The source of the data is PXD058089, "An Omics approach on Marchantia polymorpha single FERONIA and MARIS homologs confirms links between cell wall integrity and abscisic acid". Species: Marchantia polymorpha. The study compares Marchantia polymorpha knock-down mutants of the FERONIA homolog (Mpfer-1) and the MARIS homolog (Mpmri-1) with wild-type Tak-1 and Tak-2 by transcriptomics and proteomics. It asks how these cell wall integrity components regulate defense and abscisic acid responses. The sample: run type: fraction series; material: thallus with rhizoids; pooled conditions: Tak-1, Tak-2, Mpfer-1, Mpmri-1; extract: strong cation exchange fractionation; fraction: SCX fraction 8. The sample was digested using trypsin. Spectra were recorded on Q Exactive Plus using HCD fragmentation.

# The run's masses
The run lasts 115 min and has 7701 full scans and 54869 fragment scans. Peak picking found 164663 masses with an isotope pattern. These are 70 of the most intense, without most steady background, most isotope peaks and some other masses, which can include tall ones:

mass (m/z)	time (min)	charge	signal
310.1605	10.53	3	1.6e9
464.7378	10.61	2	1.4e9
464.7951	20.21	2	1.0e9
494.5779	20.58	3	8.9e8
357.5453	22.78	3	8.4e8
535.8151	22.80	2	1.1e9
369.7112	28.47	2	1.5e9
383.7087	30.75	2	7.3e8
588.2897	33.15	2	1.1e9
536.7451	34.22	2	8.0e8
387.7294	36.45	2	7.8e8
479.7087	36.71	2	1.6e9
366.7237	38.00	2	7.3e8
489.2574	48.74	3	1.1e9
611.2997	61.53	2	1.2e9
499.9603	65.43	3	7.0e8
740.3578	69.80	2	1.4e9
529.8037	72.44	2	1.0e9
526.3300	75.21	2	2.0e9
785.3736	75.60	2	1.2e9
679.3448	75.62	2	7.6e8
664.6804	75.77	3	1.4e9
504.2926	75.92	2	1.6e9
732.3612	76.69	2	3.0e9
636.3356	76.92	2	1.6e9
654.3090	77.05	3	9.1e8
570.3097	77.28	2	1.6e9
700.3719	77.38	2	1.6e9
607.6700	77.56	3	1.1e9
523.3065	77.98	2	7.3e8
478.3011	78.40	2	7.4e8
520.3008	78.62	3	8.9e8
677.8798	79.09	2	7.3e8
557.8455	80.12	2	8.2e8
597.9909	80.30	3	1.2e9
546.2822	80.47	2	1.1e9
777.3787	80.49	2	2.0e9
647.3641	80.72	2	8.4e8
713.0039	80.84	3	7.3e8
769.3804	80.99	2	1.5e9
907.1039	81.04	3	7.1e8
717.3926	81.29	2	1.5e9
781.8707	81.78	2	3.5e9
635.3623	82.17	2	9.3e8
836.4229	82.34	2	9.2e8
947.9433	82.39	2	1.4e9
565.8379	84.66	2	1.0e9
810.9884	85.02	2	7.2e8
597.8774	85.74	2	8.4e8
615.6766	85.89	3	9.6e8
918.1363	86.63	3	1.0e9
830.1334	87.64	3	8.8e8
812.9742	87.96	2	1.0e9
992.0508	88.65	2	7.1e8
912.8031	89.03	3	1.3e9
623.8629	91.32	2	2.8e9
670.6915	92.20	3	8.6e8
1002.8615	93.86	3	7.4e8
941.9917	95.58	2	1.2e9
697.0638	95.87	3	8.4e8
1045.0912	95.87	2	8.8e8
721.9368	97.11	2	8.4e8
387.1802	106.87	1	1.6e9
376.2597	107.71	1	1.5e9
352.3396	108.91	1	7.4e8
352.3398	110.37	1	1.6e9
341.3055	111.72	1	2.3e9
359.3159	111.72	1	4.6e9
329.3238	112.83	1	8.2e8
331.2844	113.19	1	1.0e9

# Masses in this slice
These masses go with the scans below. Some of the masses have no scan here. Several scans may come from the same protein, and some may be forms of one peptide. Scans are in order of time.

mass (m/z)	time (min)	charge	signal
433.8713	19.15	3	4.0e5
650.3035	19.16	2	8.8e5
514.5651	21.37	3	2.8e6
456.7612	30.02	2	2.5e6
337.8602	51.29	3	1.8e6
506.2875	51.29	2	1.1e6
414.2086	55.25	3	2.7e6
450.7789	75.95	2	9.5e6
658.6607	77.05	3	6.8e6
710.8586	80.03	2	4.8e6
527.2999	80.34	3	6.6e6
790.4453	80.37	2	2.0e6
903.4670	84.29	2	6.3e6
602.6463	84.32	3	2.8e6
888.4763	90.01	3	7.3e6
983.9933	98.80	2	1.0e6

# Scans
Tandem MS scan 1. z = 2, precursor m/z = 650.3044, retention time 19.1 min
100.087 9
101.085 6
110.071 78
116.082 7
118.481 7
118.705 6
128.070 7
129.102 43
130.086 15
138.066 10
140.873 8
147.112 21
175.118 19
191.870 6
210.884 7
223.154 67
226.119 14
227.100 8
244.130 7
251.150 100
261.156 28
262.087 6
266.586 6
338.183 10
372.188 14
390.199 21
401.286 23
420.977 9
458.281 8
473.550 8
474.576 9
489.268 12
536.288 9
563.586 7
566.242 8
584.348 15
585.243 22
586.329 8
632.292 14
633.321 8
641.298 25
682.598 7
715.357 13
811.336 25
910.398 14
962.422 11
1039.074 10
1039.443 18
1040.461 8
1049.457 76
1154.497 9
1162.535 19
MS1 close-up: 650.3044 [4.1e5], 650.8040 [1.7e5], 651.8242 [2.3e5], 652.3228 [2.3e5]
Peptide call: HLSSC[Carbamidomethyl]PEVENK
Reliability: almost certain, 99%
From: Cullin-4 (Mp_1g07340, A0AAF6AMI5)
Marked peaks:
- 147.112: y1+ +K
- 261.156: y2+ +N
- 390.199: y3+ +E
- 489.268: y4+ +V
- 715.357: y6+ +PE
- 962.422: y8+ +SC[Carbamidomethyl]
- 1049.457: y9+ +S
- 1162.535: y10+ +L
- 251.150: b2+ +HL
- 338.183: b3+ +S
- 585.243: b5+ +SC[Carbamidomethyl]
- 811.336: b7+ +PE
- 910.398: b8+ +V
- 1039.443: b9+ +E
- 129.102: y1-H2O+
- 130.086: y1-NH3+
- 244.130: y2-NH3+
- 372.188: y3-H2O+
- 223.154: a2+
- 641.298: precursor-H2O++
- 227.100: internal-PE
- 110.071: immonium H

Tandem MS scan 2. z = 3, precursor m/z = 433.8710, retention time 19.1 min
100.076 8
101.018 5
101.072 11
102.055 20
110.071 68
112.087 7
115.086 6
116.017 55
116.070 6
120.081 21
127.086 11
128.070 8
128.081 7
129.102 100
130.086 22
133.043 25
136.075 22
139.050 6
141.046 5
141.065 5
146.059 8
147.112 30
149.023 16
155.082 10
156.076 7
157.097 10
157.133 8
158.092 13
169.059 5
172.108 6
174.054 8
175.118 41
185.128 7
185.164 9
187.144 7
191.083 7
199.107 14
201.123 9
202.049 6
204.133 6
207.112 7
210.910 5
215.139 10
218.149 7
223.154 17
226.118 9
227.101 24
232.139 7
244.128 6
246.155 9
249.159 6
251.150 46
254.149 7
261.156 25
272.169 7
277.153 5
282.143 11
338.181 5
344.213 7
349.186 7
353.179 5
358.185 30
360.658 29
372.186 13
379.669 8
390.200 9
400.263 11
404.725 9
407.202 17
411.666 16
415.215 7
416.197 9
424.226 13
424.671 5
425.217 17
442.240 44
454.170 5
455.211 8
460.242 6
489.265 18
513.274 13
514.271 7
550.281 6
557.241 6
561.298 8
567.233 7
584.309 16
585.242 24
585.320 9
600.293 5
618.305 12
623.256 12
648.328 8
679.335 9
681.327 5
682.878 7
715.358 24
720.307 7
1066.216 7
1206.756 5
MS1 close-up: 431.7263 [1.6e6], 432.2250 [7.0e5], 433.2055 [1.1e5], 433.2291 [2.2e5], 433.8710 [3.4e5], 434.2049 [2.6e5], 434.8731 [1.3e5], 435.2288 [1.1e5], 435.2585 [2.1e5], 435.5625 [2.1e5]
Same neutral mass as scan 1, in a different charge state and at about the same time. Recurring here: that scan's b2+, b3+, b5+, y1+, y2+, y3+, y4+ and y6+.
Peptide call: HLSSC[Carbamidomethyl]PEVENK
Reliability: almost certain, 99%
From: Cullin-4 (Mp_1g07340, A0AAF6AMI5)
Marked peaks:
- 147.112: y1+ +K
- 261.156: y2+ +N
- 390.200: y3+ +E
- 489.265: y4+ +V
- 618.305: y5+ +E
- 715.358: y6+ +P
- 358.185: y6++
- 251.150: b2+ +HL
- 338.181: b3+ +S
- 425.217: b4+ +S
- 585.242: b5+ +C[Carbamidomethyl]
- 129.102: y1-H2O+
- 130.086: y1-NH3+
- 244.128: y2-NH3+
- 372.186: y3-H2O+
- 600.293: y5-H2O+
- 407.202: b4-H2O+
- 567.233: b5-H2O+
- 223.154: a2+
- 455.211: internal-PEVE
- 102.055: immonium E
- 110.071: immonium H
- 133.043: immonium C(cam)

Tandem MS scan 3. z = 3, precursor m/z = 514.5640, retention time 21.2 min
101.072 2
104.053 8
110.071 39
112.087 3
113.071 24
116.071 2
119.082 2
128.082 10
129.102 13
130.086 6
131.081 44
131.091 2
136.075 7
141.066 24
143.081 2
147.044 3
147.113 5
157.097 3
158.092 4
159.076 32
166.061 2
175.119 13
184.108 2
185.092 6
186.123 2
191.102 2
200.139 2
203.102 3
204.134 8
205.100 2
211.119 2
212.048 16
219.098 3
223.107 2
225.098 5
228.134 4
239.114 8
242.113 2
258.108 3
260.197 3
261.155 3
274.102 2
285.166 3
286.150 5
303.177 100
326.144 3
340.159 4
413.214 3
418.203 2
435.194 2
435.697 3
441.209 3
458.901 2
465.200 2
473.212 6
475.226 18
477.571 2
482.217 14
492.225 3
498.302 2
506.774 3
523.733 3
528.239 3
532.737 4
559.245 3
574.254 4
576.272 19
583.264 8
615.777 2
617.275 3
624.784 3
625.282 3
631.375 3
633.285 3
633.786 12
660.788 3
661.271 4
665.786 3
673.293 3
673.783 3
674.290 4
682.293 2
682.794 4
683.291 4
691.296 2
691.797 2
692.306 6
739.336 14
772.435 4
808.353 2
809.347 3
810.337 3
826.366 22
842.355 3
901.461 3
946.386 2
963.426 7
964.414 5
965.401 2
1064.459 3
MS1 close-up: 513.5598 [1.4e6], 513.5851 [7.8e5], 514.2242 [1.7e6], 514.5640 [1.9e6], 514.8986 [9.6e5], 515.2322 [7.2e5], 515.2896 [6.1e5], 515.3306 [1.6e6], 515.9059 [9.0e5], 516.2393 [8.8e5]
Peptide call: unassigned

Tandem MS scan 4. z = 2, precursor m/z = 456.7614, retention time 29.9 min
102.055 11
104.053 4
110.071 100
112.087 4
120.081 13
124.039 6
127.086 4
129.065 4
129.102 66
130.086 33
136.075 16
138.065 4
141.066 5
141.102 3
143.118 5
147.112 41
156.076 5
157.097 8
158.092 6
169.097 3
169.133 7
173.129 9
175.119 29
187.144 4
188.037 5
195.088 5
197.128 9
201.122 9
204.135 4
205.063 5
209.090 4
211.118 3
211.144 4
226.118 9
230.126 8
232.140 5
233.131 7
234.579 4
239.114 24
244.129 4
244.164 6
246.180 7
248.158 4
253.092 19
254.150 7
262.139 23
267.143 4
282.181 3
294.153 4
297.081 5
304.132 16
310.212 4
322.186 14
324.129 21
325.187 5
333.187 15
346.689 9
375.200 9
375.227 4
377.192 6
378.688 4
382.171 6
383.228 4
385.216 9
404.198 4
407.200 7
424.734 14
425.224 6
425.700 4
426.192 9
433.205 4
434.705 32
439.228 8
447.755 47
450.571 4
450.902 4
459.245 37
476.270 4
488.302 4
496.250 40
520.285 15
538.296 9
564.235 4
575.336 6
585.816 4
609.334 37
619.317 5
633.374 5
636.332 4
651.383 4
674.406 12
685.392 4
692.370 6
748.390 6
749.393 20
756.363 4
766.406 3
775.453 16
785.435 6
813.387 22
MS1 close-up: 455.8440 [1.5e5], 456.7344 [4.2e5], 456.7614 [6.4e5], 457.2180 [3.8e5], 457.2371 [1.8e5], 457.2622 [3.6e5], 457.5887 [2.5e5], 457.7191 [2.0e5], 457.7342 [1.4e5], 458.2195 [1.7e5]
Peptide call: HTVSILDK
Reliability: almost certain, 99%
From: Cullin-4 (Mp_1g07340, A0AAF6AMI5)
Marked peaks:
- 147.112: y1+ +K
- 262.139: y2+ +D
- 375.227: y3+ +L
- 488.302: y4+ +I
- 575.336: y5+ +S
- 674.406: y6+ +V
- 775.453: y7+ +T
- 239.114: b2+ +HT
- 538.296: b5+ +VSI
- 651.383: b6+ +L
- 766.406: b7+ +D
- 129.102: y1-H2O+
- 130.086: y1-NH3+
- 244.129: y2-H2O+
- 407.200: b4-H2O+
- 520.285: b5-H2O+
- 633.374: b6-H2O+
- 748.390: b7-H2O+
- 211.118: a2+
- 447.755: precursor-H2O++
- 110.071: immonium H

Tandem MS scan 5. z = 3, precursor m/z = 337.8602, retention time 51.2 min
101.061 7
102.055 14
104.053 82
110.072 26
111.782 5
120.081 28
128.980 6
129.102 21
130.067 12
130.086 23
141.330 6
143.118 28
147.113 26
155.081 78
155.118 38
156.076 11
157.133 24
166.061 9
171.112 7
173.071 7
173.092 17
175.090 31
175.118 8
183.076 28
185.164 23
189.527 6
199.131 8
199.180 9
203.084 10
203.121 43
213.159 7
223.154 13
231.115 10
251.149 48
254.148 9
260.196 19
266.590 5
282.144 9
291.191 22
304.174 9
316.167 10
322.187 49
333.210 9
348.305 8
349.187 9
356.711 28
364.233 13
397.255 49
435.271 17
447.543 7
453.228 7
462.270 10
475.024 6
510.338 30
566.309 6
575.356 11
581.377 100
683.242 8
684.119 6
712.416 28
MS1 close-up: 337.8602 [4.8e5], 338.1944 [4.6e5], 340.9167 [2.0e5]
Peptide call: EAVMAIHLK
Reliability: almost certain, 99%
From: Cullin-4 (Mp_1g07340, A0AAF6AMI5)
Marked peaks:
- 147.113: y1+ +K
- 260.196: y2+ +L
- 397.255: y3+ +H
- 199.131: y3++
- 510.338: y4+ +I
- 581.377: y5+ +A
- 291.191: y5++
- 712.416: y6+ +M
- 356.711: y6++
- 129.102: y1-H2O+
- 130.086: y1-NH3+
- 183.076: b2-H2O+
- 282.144: b3-H2O+
- 102.055: a1+
- 173.092: a2+
- 143.118: internal-AV-CO
- 171.112: internal-AV
- 175.090: internal-MA-CO
- 203.084: internal-MA
- 203.121: internal-VM-CO
- 223.154: internal-IH-CO
- 231.115: internal-VM
- 251.149: internal-IH
- 316.167: internal-MAI
- 322.187: internal-AIH
- 364.233: internal-IHL
- 435.271: internal-AIHL
- 453.228: internal-MAIH
- 104.053: immonium M
- 110.072: immonium H

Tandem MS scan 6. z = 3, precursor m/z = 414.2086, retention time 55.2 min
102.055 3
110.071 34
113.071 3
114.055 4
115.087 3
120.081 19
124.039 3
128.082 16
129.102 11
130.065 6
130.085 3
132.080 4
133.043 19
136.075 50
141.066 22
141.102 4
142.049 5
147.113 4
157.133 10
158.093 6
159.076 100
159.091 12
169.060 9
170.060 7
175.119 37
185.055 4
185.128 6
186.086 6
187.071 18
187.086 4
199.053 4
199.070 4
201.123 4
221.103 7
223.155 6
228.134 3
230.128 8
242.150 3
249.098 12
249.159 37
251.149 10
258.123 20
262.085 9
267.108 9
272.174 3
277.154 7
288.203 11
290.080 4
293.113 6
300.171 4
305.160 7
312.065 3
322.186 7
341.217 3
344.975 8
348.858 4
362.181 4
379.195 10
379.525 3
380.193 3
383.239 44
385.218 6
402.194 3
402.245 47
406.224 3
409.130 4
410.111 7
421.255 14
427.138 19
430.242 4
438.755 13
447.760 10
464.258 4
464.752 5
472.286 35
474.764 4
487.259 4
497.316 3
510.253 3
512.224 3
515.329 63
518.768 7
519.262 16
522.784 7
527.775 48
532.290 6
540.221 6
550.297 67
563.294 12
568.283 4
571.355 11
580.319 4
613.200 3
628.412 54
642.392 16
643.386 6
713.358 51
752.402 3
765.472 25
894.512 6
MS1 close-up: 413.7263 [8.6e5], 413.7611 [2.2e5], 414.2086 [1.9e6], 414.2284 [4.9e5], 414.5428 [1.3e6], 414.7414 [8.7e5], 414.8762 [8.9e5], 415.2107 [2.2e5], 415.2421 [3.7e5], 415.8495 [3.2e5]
Peptide call: DAC[Carbamidomethyl]EHLINLR
Reliability: almost certain, 99%
From: Cullin-4 (Mp_1g07340, A0AAF6AMI5)
Marked peaks:
- 175.119: y1+ +R
- 288.203: y2+ +L
- 402.245: y3+ +N
- 515.329: y4+ +I
- 628.412: y5+ +L
- 765.472: y6+ +H
- 383.239: y6++
- 894.512: y7+ +E
- 447.760: y7++
- 527.775: y8++ +C[Carbamidomethyl]
- 563.294: y9++ +A
- 187.071: b2+ +DA
- 613.200: b5+ +C[Carbamidomethyl]EH
- 158.093: y1-NH3+
- 385.218: y3-NH3+
- 497.316: y4-H2O+
- 438.755: y7-H2O++
- 518.768: y8-H2O++
- 519.262: y8-NH3++
- 169.060: b2-H2O+
- 159.076: a2+
- 223.155: internal-HL-CO
- 228.134: internal-IN
- 249.098: internal-EH-H2O
- 251.149: internal-HL
- 262.085: internal-C[Carbamidomethyl]E-CO
- 267.108: internal-EH
- 290.080: internal-C[Carbamidomethyl]E
- 341.217: internal-LIN
- 362.181: internal-EHL-H2O
- 380.193: internal-EHL
- 409.130: internal-C[Carbamidomethyl]EH-H2O
- 427.138: internal-C[Carbamidomethyl]EH
- 540.221: internal-C[Carbamidomethyl]EHL
- 102.055: immonium E
- 110.071: immonium H
- 133.043: immonium C(cam)

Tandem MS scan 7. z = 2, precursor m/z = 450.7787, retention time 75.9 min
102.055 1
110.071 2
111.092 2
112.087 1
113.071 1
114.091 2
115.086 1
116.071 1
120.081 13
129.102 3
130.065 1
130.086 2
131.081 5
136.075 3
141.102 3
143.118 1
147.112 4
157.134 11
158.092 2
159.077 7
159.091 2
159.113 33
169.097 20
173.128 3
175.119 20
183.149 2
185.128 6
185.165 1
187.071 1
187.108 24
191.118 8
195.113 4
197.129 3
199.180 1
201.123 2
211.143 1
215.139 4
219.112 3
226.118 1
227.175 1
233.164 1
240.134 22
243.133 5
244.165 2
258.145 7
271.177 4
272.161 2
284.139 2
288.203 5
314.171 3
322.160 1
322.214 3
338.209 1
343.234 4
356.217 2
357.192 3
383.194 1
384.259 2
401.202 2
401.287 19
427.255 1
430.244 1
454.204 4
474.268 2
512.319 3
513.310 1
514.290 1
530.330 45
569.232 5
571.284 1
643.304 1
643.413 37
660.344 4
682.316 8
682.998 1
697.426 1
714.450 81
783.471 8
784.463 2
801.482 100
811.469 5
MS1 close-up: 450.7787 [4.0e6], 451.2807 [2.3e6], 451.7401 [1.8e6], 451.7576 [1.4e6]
Peptide call: VSALELLR
Reliability: almost certain, 99%
From: Cullin-4 (Mp_1g07340, A0AAF6AMI5)
Marked peaks:
- 175.119: y1+ +R
- 288.203: y2+ +L
- 401.287: y3+ +L
- 530.330: y4+ +E
- 643.413: y5+ +L
- 322.214: y5++
- 714.450: y6+ +A
- 801.482: y7+ +S
- 187.108: b2+ +VS
- 258.145: b3+ +A
- 158.092: y1-NH3+
- 271.177: y2-NH3+
- 384.259: y3-NH3+
- 512.319: y4-H2O+
- 697.426: y6-NH3+
- 783.471: y7-H2O+
- 784.463: y7-NH3+
- 169.097: b2-H2O+
- 240.134: b3-H2O+
- 159.113: a2+
- 131.081: internal-SA-CO
- 157.134: internal-AL-CO
- 159.077: internal-SA
- 185.128: internal-AL
- 199.180: internal-LL-CO
- 215.139: internal-LE-CO
- 227.175: internal-LL
- 243.133: internal-LE
- 272.161: internal-SAL
- 314.171: internal-ALE
- 338.209: internal-LEL-H2O
- 356.217: internal-LEL
- 401.202: internal-SALE
- 427.255: internal-ALEL
- 102.055: immonium E
- 112.087: immonium R-NH3

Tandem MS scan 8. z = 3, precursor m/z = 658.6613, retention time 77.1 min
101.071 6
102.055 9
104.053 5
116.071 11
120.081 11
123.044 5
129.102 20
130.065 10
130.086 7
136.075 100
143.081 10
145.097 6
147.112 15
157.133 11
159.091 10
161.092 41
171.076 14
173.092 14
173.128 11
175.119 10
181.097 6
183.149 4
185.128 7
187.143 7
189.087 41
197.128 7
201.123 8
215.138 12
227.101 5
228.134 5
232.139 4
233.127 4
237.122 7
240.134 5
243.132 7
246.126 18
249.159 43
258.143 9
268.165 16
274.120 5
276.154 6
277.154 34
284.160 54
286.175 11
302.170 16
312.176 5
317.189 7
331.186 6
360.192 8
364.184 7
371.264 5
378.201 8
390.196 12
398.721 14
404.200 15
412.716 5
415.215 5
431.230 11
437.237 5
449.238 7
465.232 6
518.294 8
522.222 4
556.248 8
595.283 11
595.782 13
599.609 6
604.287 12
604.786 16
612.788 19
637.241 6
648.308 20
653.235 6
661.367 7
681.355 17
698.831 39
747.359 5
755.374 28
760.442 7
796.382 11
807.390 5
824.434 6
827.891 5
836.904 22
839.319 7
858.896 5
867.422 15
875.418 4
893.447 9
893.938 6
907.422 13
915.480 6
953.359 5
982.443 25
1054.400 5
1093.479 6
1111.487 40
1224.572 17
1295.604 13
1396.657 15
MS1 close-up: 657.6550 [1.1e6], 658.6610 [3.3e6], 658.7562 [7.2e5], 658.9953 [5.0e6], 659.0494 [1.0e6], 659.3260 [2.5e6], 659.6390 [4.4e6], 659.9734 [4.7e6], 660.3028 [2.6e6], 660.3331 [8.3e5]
Peptide call: TSLYLTAIEDADYKNEK
Reliability: almost certain, 99%
From: Protein arginine N-methyltransferase domain-containing protein (AXG93_3267s1060, A0A176WNB1)
Marked peaks:
- 147.112: y1+ +K
- 276.154: y2+ +E
- 390.196: y3+ +N
- 518.294: y4+ +K
- 681.355: y5+ +Y
- 796.382: y6+ +D
- 867.422: y7+ +A
- 982.443: y8+ +D
- 1111.487: y9+ +E
- 556.248: y9++
- 1224.572: y10+ +I
- 612.788: y10++
- 1295.604: y11+ +A
- 648.308: y11++
- 1396.657: y12+ +T
- 698.831: y12++
- 755.374: y13++ +L
- 836.904: y14++ +Y
- 893.447: y15++ +L
- 189.087: b2+ +TS
- 302.170: b3+ +L
- 465.232: b4+ +Y
- 129.102: y1-H2O+
- 130.086: y1-NH3+
- 258.143: y2-H2O+
- 1093.479: y9-H2O+
- 827.891: y14-H2O++
- 171.076: b2-H2O+
- 284.160: b3-H2O+
- 161.092: a2+
- 437.237: a4+
- 145.097: internal-TA-CO
- 157.133: internal-AI-CO
- 173.092: internal-TA
- 173.128: internal-SL-CO
- 185.128: internal-AI
- 187.143: internal-LT-CO
- 197.128: internal-LT-H2O
- 201.123: internal-SL
- 215.138: internal-LT
- 243.132: internal-IE
- 249.159: internal-LY-CO
- 268.165: internal-LTA-H2O
- 277.154: internal-LY
- 286.175: internal-LTA
- 360.192: internal-YLT-H2O
- 364.184: internal-SLY
- 378.201: internal-YLT
- 415.215: internal-TAIE
- 449.238: internal-YLTA
- 102.055: immonium E
- 136.075: immonium Y

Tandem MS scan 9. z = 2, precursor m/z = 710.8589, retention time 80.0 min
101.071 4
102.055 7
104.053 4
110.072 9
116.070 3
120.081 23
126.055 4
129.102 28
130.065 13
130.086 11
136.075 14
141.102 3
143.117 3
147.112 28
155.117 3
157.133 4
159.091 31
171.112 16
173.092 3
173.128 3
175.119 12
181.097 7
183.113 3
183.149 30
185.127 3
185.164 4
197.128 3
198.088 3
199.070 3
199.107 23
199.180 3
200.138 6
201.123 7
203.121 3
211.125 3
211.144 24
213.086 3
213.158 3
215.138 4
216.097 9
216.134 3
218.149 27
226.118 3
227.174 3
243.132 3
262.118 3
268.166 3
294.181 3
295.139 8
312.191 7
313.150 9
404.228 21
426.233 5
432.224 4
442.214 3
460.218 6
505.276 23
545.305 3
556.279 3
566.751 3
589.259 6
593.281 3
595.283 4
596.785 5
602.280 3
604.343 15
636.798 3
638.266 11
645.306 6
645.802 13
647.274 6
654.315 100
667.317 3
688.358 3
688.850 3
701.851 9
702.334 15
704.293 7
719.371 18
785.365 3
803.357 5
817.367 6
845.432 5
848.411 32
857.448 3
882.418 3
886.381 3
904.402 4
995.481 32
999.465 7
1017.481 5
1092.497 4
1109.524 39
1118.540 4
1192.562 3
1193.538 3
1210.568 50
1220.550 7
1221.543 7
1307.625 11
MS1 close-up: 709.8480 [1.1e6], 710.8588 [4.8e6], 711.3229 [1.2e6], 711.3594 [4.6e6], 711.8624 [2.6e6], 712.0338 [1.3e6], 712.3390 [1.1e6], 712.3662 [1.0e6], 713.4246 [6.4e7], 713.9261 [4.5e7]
Peptide call: LPTNFEDVTWAK
Reliability: almost certain, 99%
From: Cullin-4 (Mp_1g07340, A0AAF6AMI5)
Marked peaks:
- 147.112: y1+ +K
- 218.149: y2+ +A
- 404.228: y3+ +W
- 505.276: y4+ +T
- 604.343: y5+ +V
- 719.371: y6+ +D
- 848.411: y7+ +E
- 995.481: y8+ +F
- 1109.524: y9+ +N
- 1210.568: y10+ +T
- 1307.625: y11+ +P
- 654.315: y11++
- 211.144: b2+ +LP
- 312.191: b3+ +T
- 426.233: b4+ +N
- 817.367: b7+ +FED
- 1017.481: b9+ +VT
- 129.102: y1-H2O+
- 130.086: y1-NH3+
- 200.138: y2-H2O+
- 201.123: y2-NH3+
- 1092.497: y9-NH3+
- 1192.562: y10-H2O+
- 1193.538: y10-NH3+
- 596.785: y10-H2O++
- 645.306: y11-H2O++
- 645.802: y11-NH3++
- 294.181: b3-H2O+
- 556.279: b5-NH3+
- 183.149: a2+
- 701.851: precursor-H2O++
- 171.112: internal-PT-CO
- 181.097: internal-PT-H2O
- 198.088: internal-TN-H2O
- 199.107: internal-PT
- 216.097: internal-TN
- 262.118: internal-NF
- 295.139: internal-PTN-H2O
- 313.150: internal-PTN
- 460.218: internal-PTNF
- 589.259: internal-PTNFE
- 102.055: immonium E
- 120.081: immonium F
- 159.091: immonium W

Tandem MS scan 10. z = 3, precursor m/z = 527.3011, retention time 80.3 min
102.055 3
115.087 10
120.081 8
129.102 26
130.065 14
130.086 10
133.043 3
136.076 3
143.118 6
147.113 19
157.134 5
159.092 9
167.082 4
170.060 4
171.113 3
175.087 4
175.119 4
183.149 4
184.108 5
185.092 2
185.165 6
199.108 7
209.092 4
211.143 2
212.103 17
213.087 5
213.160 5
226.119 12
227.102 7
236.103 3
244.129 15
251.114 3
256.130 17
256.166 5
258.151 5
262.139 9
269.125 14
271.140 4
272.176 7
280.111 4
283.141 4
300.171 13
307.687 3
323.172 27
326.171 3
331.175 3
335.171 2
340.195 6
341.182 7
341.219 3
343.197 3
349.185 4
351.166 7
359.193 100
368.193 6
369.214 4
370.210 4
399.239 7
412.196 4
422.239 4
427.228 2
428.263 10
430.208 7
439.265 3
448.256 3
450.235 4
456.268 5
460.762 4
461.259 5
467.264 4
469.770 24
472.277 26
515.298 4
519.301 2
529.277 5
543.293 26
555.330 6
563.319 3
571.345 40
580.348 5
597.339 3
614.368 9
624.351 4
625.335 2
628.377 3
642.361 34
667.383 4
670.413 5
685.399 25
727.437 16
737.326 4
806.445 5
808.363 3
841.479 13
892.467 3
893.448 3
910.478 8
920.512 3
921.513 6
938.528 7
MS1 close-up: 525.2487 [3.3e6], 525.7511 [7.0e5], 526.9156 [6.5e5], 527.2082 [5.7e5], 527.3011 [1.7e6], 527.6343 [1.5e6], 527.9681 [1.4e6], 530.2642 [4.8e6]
Peptide call: DKWLVPNGVVLPDK
Reliability: almost certain, 99%
From: Protein arginine N-methyltransferase domain-containing protein (AXG93_3267s1060, A0A176WNB1)
Marked peaks:
- 147.113: y1+ +K
- 262.139: y2+ +D
- 359.193: y3+ +P
- 472.277: y4+ +L
- 571.345: y5+ +V
- 670.413: y6+ +V
- 727.437: y7+ +G
- 841.479: y8+ +N
- 938.528: y9+ +P
- 469.770: y9++
- 519.301: y10++ +V
- 244.129: b2+ +DK
- 430.208: b3+ +W
- 543.293: b4+ +L
- 642.361: b5+ +V
- 370.210: b6++ +P
- 427.228: b7++ +N
- 910.478: b8+ +G
- 129.102: y1-H2O+
- 130.086: y1-NH3+
- 341.182: y3-H2O+
- 920.512: y9-H2O+
- 460.762: y9-H2O++
- 461.259: y9-NH3++
- 226.119: b2-H2O+
- 227.102: b2-NH3+
- 412.196: b3-H2O+
- 624.351: b5-H2O+
- 625.335: b5-NH3+
- 892.467: b8-H2O+
- 893.448: b8-NH3+
- 515.298: a4+
- 614.368: a5+
- 183.149: internal-LP-CO
- 184.108: internal-PN-CO
- 185.092: internal-PD-CO
- 185.165: internal-LV-CO
- 211.143: internal-LP
- 212.103: internal-PN
- 213.087: internal-PD
- 213.160: internal-LV
- 256.166: internal-GVV
- 269.125: internal-PNG
- 271.140: internal-NGV
- 272.176: internal-WL-CO
- 300.171: internal-WL
- 326.171: internal-LPD
- 368.193: internal-VPNG
- 399.239: internal-WLV
- 428.263: internal-KWL
- 467.264: internal-PNGVV
- 580.348: internal-PNGVVL
- 159.092: immonium W

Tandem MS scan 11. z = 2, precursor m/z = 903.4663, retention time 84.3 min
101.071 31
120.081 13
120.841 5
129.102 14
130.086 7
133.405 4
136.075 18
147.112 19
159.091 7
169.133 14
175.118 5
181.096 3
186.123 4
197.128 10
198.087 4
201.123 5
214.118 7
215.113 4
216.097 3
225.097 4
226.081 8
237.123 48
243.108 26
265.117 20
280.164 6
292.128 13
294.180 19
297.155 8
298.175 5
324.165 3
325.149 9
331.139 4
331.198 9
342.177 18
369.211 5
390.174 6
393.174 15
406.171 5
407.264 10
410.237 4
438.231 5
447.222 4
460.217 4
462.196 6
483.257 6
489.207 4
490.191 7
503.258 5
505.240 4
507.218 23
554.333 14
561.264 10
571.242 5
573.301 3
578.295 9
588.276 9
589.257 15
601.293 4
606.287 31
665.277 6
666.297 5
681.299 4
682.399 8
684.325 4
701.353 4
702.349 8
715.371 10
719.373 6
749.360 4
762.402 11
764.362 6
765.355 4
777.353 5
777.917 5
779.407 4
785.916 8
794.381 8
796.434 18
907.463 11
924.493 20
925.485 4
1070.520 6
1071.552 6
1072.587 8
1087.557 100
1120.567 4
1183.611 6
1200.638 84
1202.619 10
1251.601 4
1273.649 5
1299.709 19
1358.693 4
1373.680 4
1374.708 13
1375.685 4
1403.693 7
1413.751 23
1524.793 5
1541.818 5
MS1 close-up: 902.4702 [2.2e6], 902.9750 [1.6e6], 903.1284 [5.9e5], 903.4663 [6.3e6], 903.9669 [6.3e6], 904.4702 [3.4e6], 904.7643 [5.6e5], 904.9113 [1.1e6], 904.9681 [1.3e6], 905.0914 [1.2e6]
Peptide call: TYQNVIYQNQFLFK
Reliability: almost certain, 99%
From: Protein arginine N-methyltransferase domain-containing protein (AXG93_3267s1060, A0A176WNB1)
Marked peaks:
- 147.112: y1+ +K
- 294.180: y2+ +F
- 407.264: y3+ +L
- 554.333: y4+ +F
- 796.434: y6+ +NQ
- 924.493: y7+ +Q
- 1087.557: y8+ +Y
- 1200.638: y9+ +I
- 1299.709: y10+ +V
- 1413.751: y11+ +N
- 1541.818: y12+ +Q
- 265.117: b2+ +TY
- 393.174: b3+ +Q
- 507.218: b4+ +N
- 606.287: b5+ +V
- 719.373: b6+ +I
- 129.102: y1-H2O+
- 130.086: y1-NH3+
- 779.407: y6-NH3+
- 907.463: y7-NH3+
- 1070.520: y8-NH3+
- 1183.611: y9-NH3+
- 1524.793: y12-NH3+
- 489.207: b4-H2O+
- 490.191: b4-NH3+
- 588.276: b5-H2O+
- 589.257: b5-NH3+
- 702.349: b6-NH3+
- 237.123: a2+
- 578.295: a5+
- 186.123: internal-NV-CO
- 214.118: internal-NV
- 215.113: internal-QN-CO
- 243.108: internal-QN
- 292.128: internal-YQ
- 342.177: internal-QNV
- 390.174: internal-NQF
- 406.171: internal-YQN
- 503.258: internal-NQFL
- 505.240: internal-YQNV
- 101.071: immonium Q
- 120.081: immonium F
- 136.075: immonium Y

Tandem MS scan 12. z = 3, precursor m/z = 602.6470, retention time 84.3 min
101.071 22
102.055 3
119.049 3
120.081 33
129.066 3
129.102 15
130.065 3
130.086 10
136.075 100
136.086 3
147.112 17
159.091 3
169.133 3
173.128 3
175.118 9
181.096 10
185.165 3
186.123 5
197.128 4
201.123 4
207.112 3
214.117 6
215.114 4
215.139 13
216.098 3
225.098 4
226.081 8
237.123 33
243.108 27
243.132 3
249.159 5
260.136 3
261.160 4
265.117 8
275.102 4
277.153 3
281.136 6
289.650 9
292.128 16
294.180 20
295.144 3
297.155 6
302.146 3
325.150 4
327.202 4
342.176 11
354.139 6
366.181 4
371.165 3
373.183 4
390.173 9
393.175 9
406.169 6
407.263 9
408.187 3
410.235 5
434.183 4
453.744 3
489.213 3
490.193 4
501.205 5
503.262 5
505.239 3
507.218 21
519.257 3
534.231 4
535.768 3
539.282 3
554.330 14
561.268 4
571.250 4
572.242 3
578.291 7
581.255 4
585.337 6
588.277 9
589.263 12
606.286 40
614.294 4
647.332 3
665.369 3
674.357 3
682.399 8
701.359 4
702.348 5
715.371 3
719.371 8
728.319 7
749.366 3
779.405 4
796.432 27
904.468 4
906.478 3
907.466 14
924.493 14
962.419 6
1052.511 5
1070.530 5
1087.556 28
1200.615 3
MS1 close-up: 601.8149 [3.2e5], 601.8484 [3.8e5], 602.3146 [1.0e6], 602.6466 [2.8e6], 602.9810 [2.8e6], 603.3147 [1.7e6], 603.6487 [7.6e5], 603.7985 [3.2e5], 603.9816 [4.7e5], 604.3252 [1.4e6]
Same neutral mass as scan 11, at another charge and at about the same time. Recurring here: that scan's b6+, y1+, y2+, y3+, y4+, y6+, y7+ and y8+.
Peptide call: TYQNVIYQNQFLFK
Reliability: almost certain, 99%
From: Protein arginine N-methyltransferase domain-containing protein (AXG93_3267s1060, A0A176WNB1)
Marked peaks:
- 147.112: y1+ +K
- 294.180: y2+ +F
- 407.263: y3+ +L
- 554.330: y4+ +F
- 796.432: y6+ +NQ
- 924.493: y7+ +Q
- 1087.556: y8+ +Y
- 265.117: b2+ +TY
- 393.175: b3+ +Q
- 507.218: b4+ +N
- 606.286: b5+ +V
- 719.371: b6+ +I
- 129.102: y1-H2O+
- 130.086: y1-NH3+
- 277.153: y2-NH3+
- 665.369: y5-NH3+
- 779.405: y6-NH3+
- 907.466: y7-NH3+
- 1070.530: y8-NH3+
- 535.768: y8-NH3++
- 489.213: b4-H2O+
- 490.193: b4-NH3+
- 588.277: b5-H2O+
- 589.263: b5-NH3+
- 701.359: b6-H2O+
- 702.348: b6-NH3+
- 237.123: a2+
- 578.291: a5+
- 186.123: internal-NV-CO
- 214.117: internal-NV
- 215.114: internal-QN-CO
- 243.108: internal-QN
- 261.160: internal-FL
- 292.128: internal-YQ
- 327.202: internal-NVI
- 342.176: internal-QNV
- 371.165: internal-QNQ
- 390.173: internal-NQF
- 406.169: internal-YQN
- 503.262: internal-NQFL
- 505.239: internal-YQNV
- 519.257: internal-IYQN
- 534.231: internal-YQNQ
- 101.071: immonium Q
- 120.081: immonium F
- 136.075: immonium Y

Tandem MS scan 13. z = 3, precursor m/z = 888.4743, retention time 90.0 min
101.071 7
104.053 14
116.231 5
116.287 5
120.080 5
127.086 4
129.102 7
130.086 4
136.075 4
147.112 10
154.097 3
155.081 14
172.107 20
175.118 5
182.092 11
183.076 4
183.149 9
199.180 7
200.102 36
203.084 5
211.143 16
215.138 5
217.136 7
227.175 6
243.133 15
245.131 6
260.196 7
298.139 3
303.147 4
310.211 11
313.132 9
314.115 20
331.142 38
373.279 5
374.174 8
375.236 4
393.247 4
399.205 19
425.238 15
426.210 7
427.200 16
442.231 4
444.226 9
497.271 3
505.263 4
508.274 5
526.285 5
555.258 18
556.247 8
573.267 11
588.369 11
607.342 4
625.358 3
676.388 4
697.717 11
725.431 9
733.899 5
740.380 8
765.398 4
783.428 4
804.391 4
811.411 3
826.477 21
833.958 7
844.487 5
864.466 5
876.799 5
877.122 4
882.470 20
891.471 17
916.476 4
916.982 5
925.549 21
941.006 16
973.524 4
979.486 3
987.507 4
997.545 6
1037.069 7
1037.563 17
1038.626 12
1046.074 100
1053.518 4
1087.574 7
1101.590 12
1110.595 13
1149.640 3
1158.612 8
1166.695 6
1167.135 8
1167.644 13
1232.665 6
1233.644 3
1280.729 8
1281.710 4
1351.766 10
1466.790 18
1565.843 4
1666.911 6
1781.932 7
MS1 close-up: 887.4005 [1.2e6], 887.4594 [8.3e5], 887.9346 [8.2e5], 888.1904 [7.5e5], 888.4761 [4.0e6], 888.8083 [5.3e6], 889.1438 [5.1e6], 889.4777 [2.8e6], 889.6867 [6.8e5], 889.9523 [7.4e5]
Peptide call: QAMLEPLVDTVDANQIVTHSQLLK
Reliability: almost certain, 99%
From: Protein arginine N-methyltransferase domain-containing protein (AXG93_3267s1060, A0A176WNB1)
Marked peaks:
- 147.112: y1+ +K
- 260.196: y2+ +L
- 373.279: y3+ +L
- 588.369: y5+ +SQ
- 725.431: y6+ +H
- 826.477: y7+ +T
- 925.549: y8+ +V
- 1038.626: y9+ +I
- 1166.695: y10+ +Q
- 1280.729: y11+ +N
- 1351.766: y12+ +A
- 676.388: y12++
- 1466.790: y13+ +D
- 733.899: y13++
- 1565.843: y14+ +V
- 783.428: y14++
- 1666.911: y15+ +T
- 833.958: y15++
- 1781.932: y16+ +D
- 891.471: y16++
- 941.006: y17++ +V
- 997.545: y18++ +L
- 1046.074: y19++ +P
- 1110.595: y20++ +E
- 1167.135: y21++ +L
- 1232.665: y22++ +M
- 200.102: b2+ +QA
- 331.142: b3+ +M
- 444.226: b4+ +L
- 573.267: b5+ +E
- 882.470: b8+ +PLV
- 129.102: y1-H2O+
- 130.086: y1-NH3+
- 1037.069: y19-H2O++
- 1037.563: y19-NH3++
- 1101.590: y20-H2O++
- 1158.612: y21-NH3++
- 182.092: b2-H2O+
- 183.076: b2-NH3+
- 313.132: b3-H2O+
- 314.115: b3-NH3+
- 427.200: b4-NH3+
- 555.258: b5-H2O+
- 556.247: b5-NH3+
- 765.398: b7-H2O+
- 864.466: b8-H2O+
- 979.486: b9-H2O+
- 101.071: a1+
- 172.107: a2+
- 303.147: a3+
- 183.149: internal-PL-CO
- 203.084: internal-AM
- 211.143: internal-PL
- 215.138: internal-LE-CO
- 217.136: internal-ML-CO
- 243.133: internal-LE
- 245.131: internal-ML
- 310.211: internal-PLV
- 374.174: internal-MLE
- 425.238: internal-PLVD
- 526.285: internal-PLVDT
- 625.358: internal-PLVDTV
- 104.053: immonium M
- 1167.644: y21++ 13C
Probable co-eluting peptide: LIYDLADQGGEILSLR, 2+, precursor 888.48. Ions: y1+ 175.118, b2+ 227.175, y3+ 375.236, b4+ 505.263, y8+ 844.487, y10+ 1087.574

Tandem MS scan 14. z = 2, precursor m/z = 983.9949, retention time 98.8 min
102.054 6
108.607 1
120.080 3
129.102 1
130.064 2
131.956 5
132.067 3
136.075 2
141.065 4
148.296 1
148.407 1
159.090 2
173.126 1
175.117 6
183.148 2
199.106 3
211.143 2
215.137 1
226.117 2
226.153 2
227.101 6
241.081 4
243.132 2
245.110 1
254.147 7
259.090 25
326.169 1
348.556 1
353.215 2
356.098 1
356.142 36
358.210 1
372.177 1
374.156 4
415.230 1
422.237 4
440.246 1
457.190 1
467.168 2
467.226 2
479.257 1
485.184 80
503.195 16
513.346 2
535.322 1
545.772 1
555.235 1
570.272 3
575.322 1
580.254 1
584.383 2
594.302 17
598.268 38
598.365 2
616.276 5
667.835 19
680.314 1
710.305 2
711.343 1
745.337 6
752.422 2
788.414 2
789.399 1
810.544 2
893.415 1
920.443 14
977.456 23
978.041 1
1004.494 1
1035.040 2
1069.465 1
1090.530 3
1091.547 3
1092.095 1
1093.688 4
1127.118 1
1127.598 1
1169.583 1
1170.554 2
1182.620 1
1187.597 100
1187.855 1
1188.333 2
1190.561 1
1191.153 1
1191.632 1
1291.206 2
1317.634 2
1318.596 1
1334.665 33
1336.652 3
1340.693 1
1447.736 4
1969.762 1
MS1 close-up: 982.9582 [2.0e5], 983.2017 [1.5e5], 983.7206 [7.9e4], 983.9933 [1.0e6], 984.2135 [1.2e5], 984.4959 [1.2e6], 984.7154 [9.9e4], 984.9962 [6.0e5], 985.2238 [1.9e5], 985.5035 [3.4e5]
Peptide call: no peptide assigned

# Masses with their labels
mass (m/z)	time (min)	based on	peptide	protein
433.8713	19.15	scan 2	HLSSC[Carbamidomethyl]PEVENK	Cullin-4 (A0AAF6AMI5)
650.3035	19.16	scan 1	HLSSC[Carbamidomethyl]PEVENK	Cullin-4 (A0AAF6AMI5)
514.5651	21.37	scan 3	unlabelled	-
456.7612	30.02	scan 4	HTVSILDK	Cullin-4 (A0AAF6AMI5)
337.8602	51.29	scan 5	EAVMAIHLK	Cullin-4 (A0AAF6AMI5)
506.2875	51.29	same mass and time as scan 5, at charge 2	EAVMAIHLK	Cullin-4 (A0AAF6AMI5)
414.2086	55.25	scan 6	DAC[Carbamidomethyl]EHLINLR	Cullin-4 (A0AAF6AMI5)
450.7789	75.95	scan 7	VSALELLR	Cullin-4 (A0AAF6AMI5)
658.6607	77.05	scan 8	TSLYLTAIEDADYKNEK	Protein arginine N-methyltransferase domain-containing protein (A0A176WNB1)
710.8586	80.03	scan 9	LPTNFEDVTWAK	Cullin-4 (A0AAF6AMI5)
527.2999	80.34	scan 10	DKWLVPNGVVLPDK	Protein arginine N-methyltransferase domain-containing protein (A0A176WNB1)
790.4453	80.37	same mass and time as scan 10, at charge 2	DKWLVPNGVVLPDK	Protein arginine N-methyltransferase domain-containing protein (A0A176WNB1)
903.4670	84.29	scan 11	TYQNVIYQNQFLFK	Protein arginine N-methyltransferase domain-containing protein (A0A176WNB1)
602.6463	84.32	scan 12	TYQNVIYQNQFLFK	Protein arginine N-methyltransferase domain-containing protein (A0A176WNB1)
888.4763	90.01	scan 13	QAMLEPLVDTVDANQIVTHSQLLK	Protein arginine N-methyltransferase domain-containing protein (A0A176WNB1)
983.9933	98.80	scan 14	unlabelled	-

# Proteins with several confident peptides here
- Scans 1, 2, 4, 5, 6, 7 and 9: 6 peptides of Cullin-4 (Mp_1g07340, A0AAF6AMI5). These scans cover residues 106-117, 120-128, 233-243, 350-357, 381-388 and 443-452 of its 811 residues.
- Scans 8, 10, 11, 12 and 13: 4 peptides of Protein arginine N-methyltransferase domain-containing protein (AXG93_3267s1060, A0A176WNB1). These scans cover residues 114-127, 221-251 and 269-292 of its 410 residues.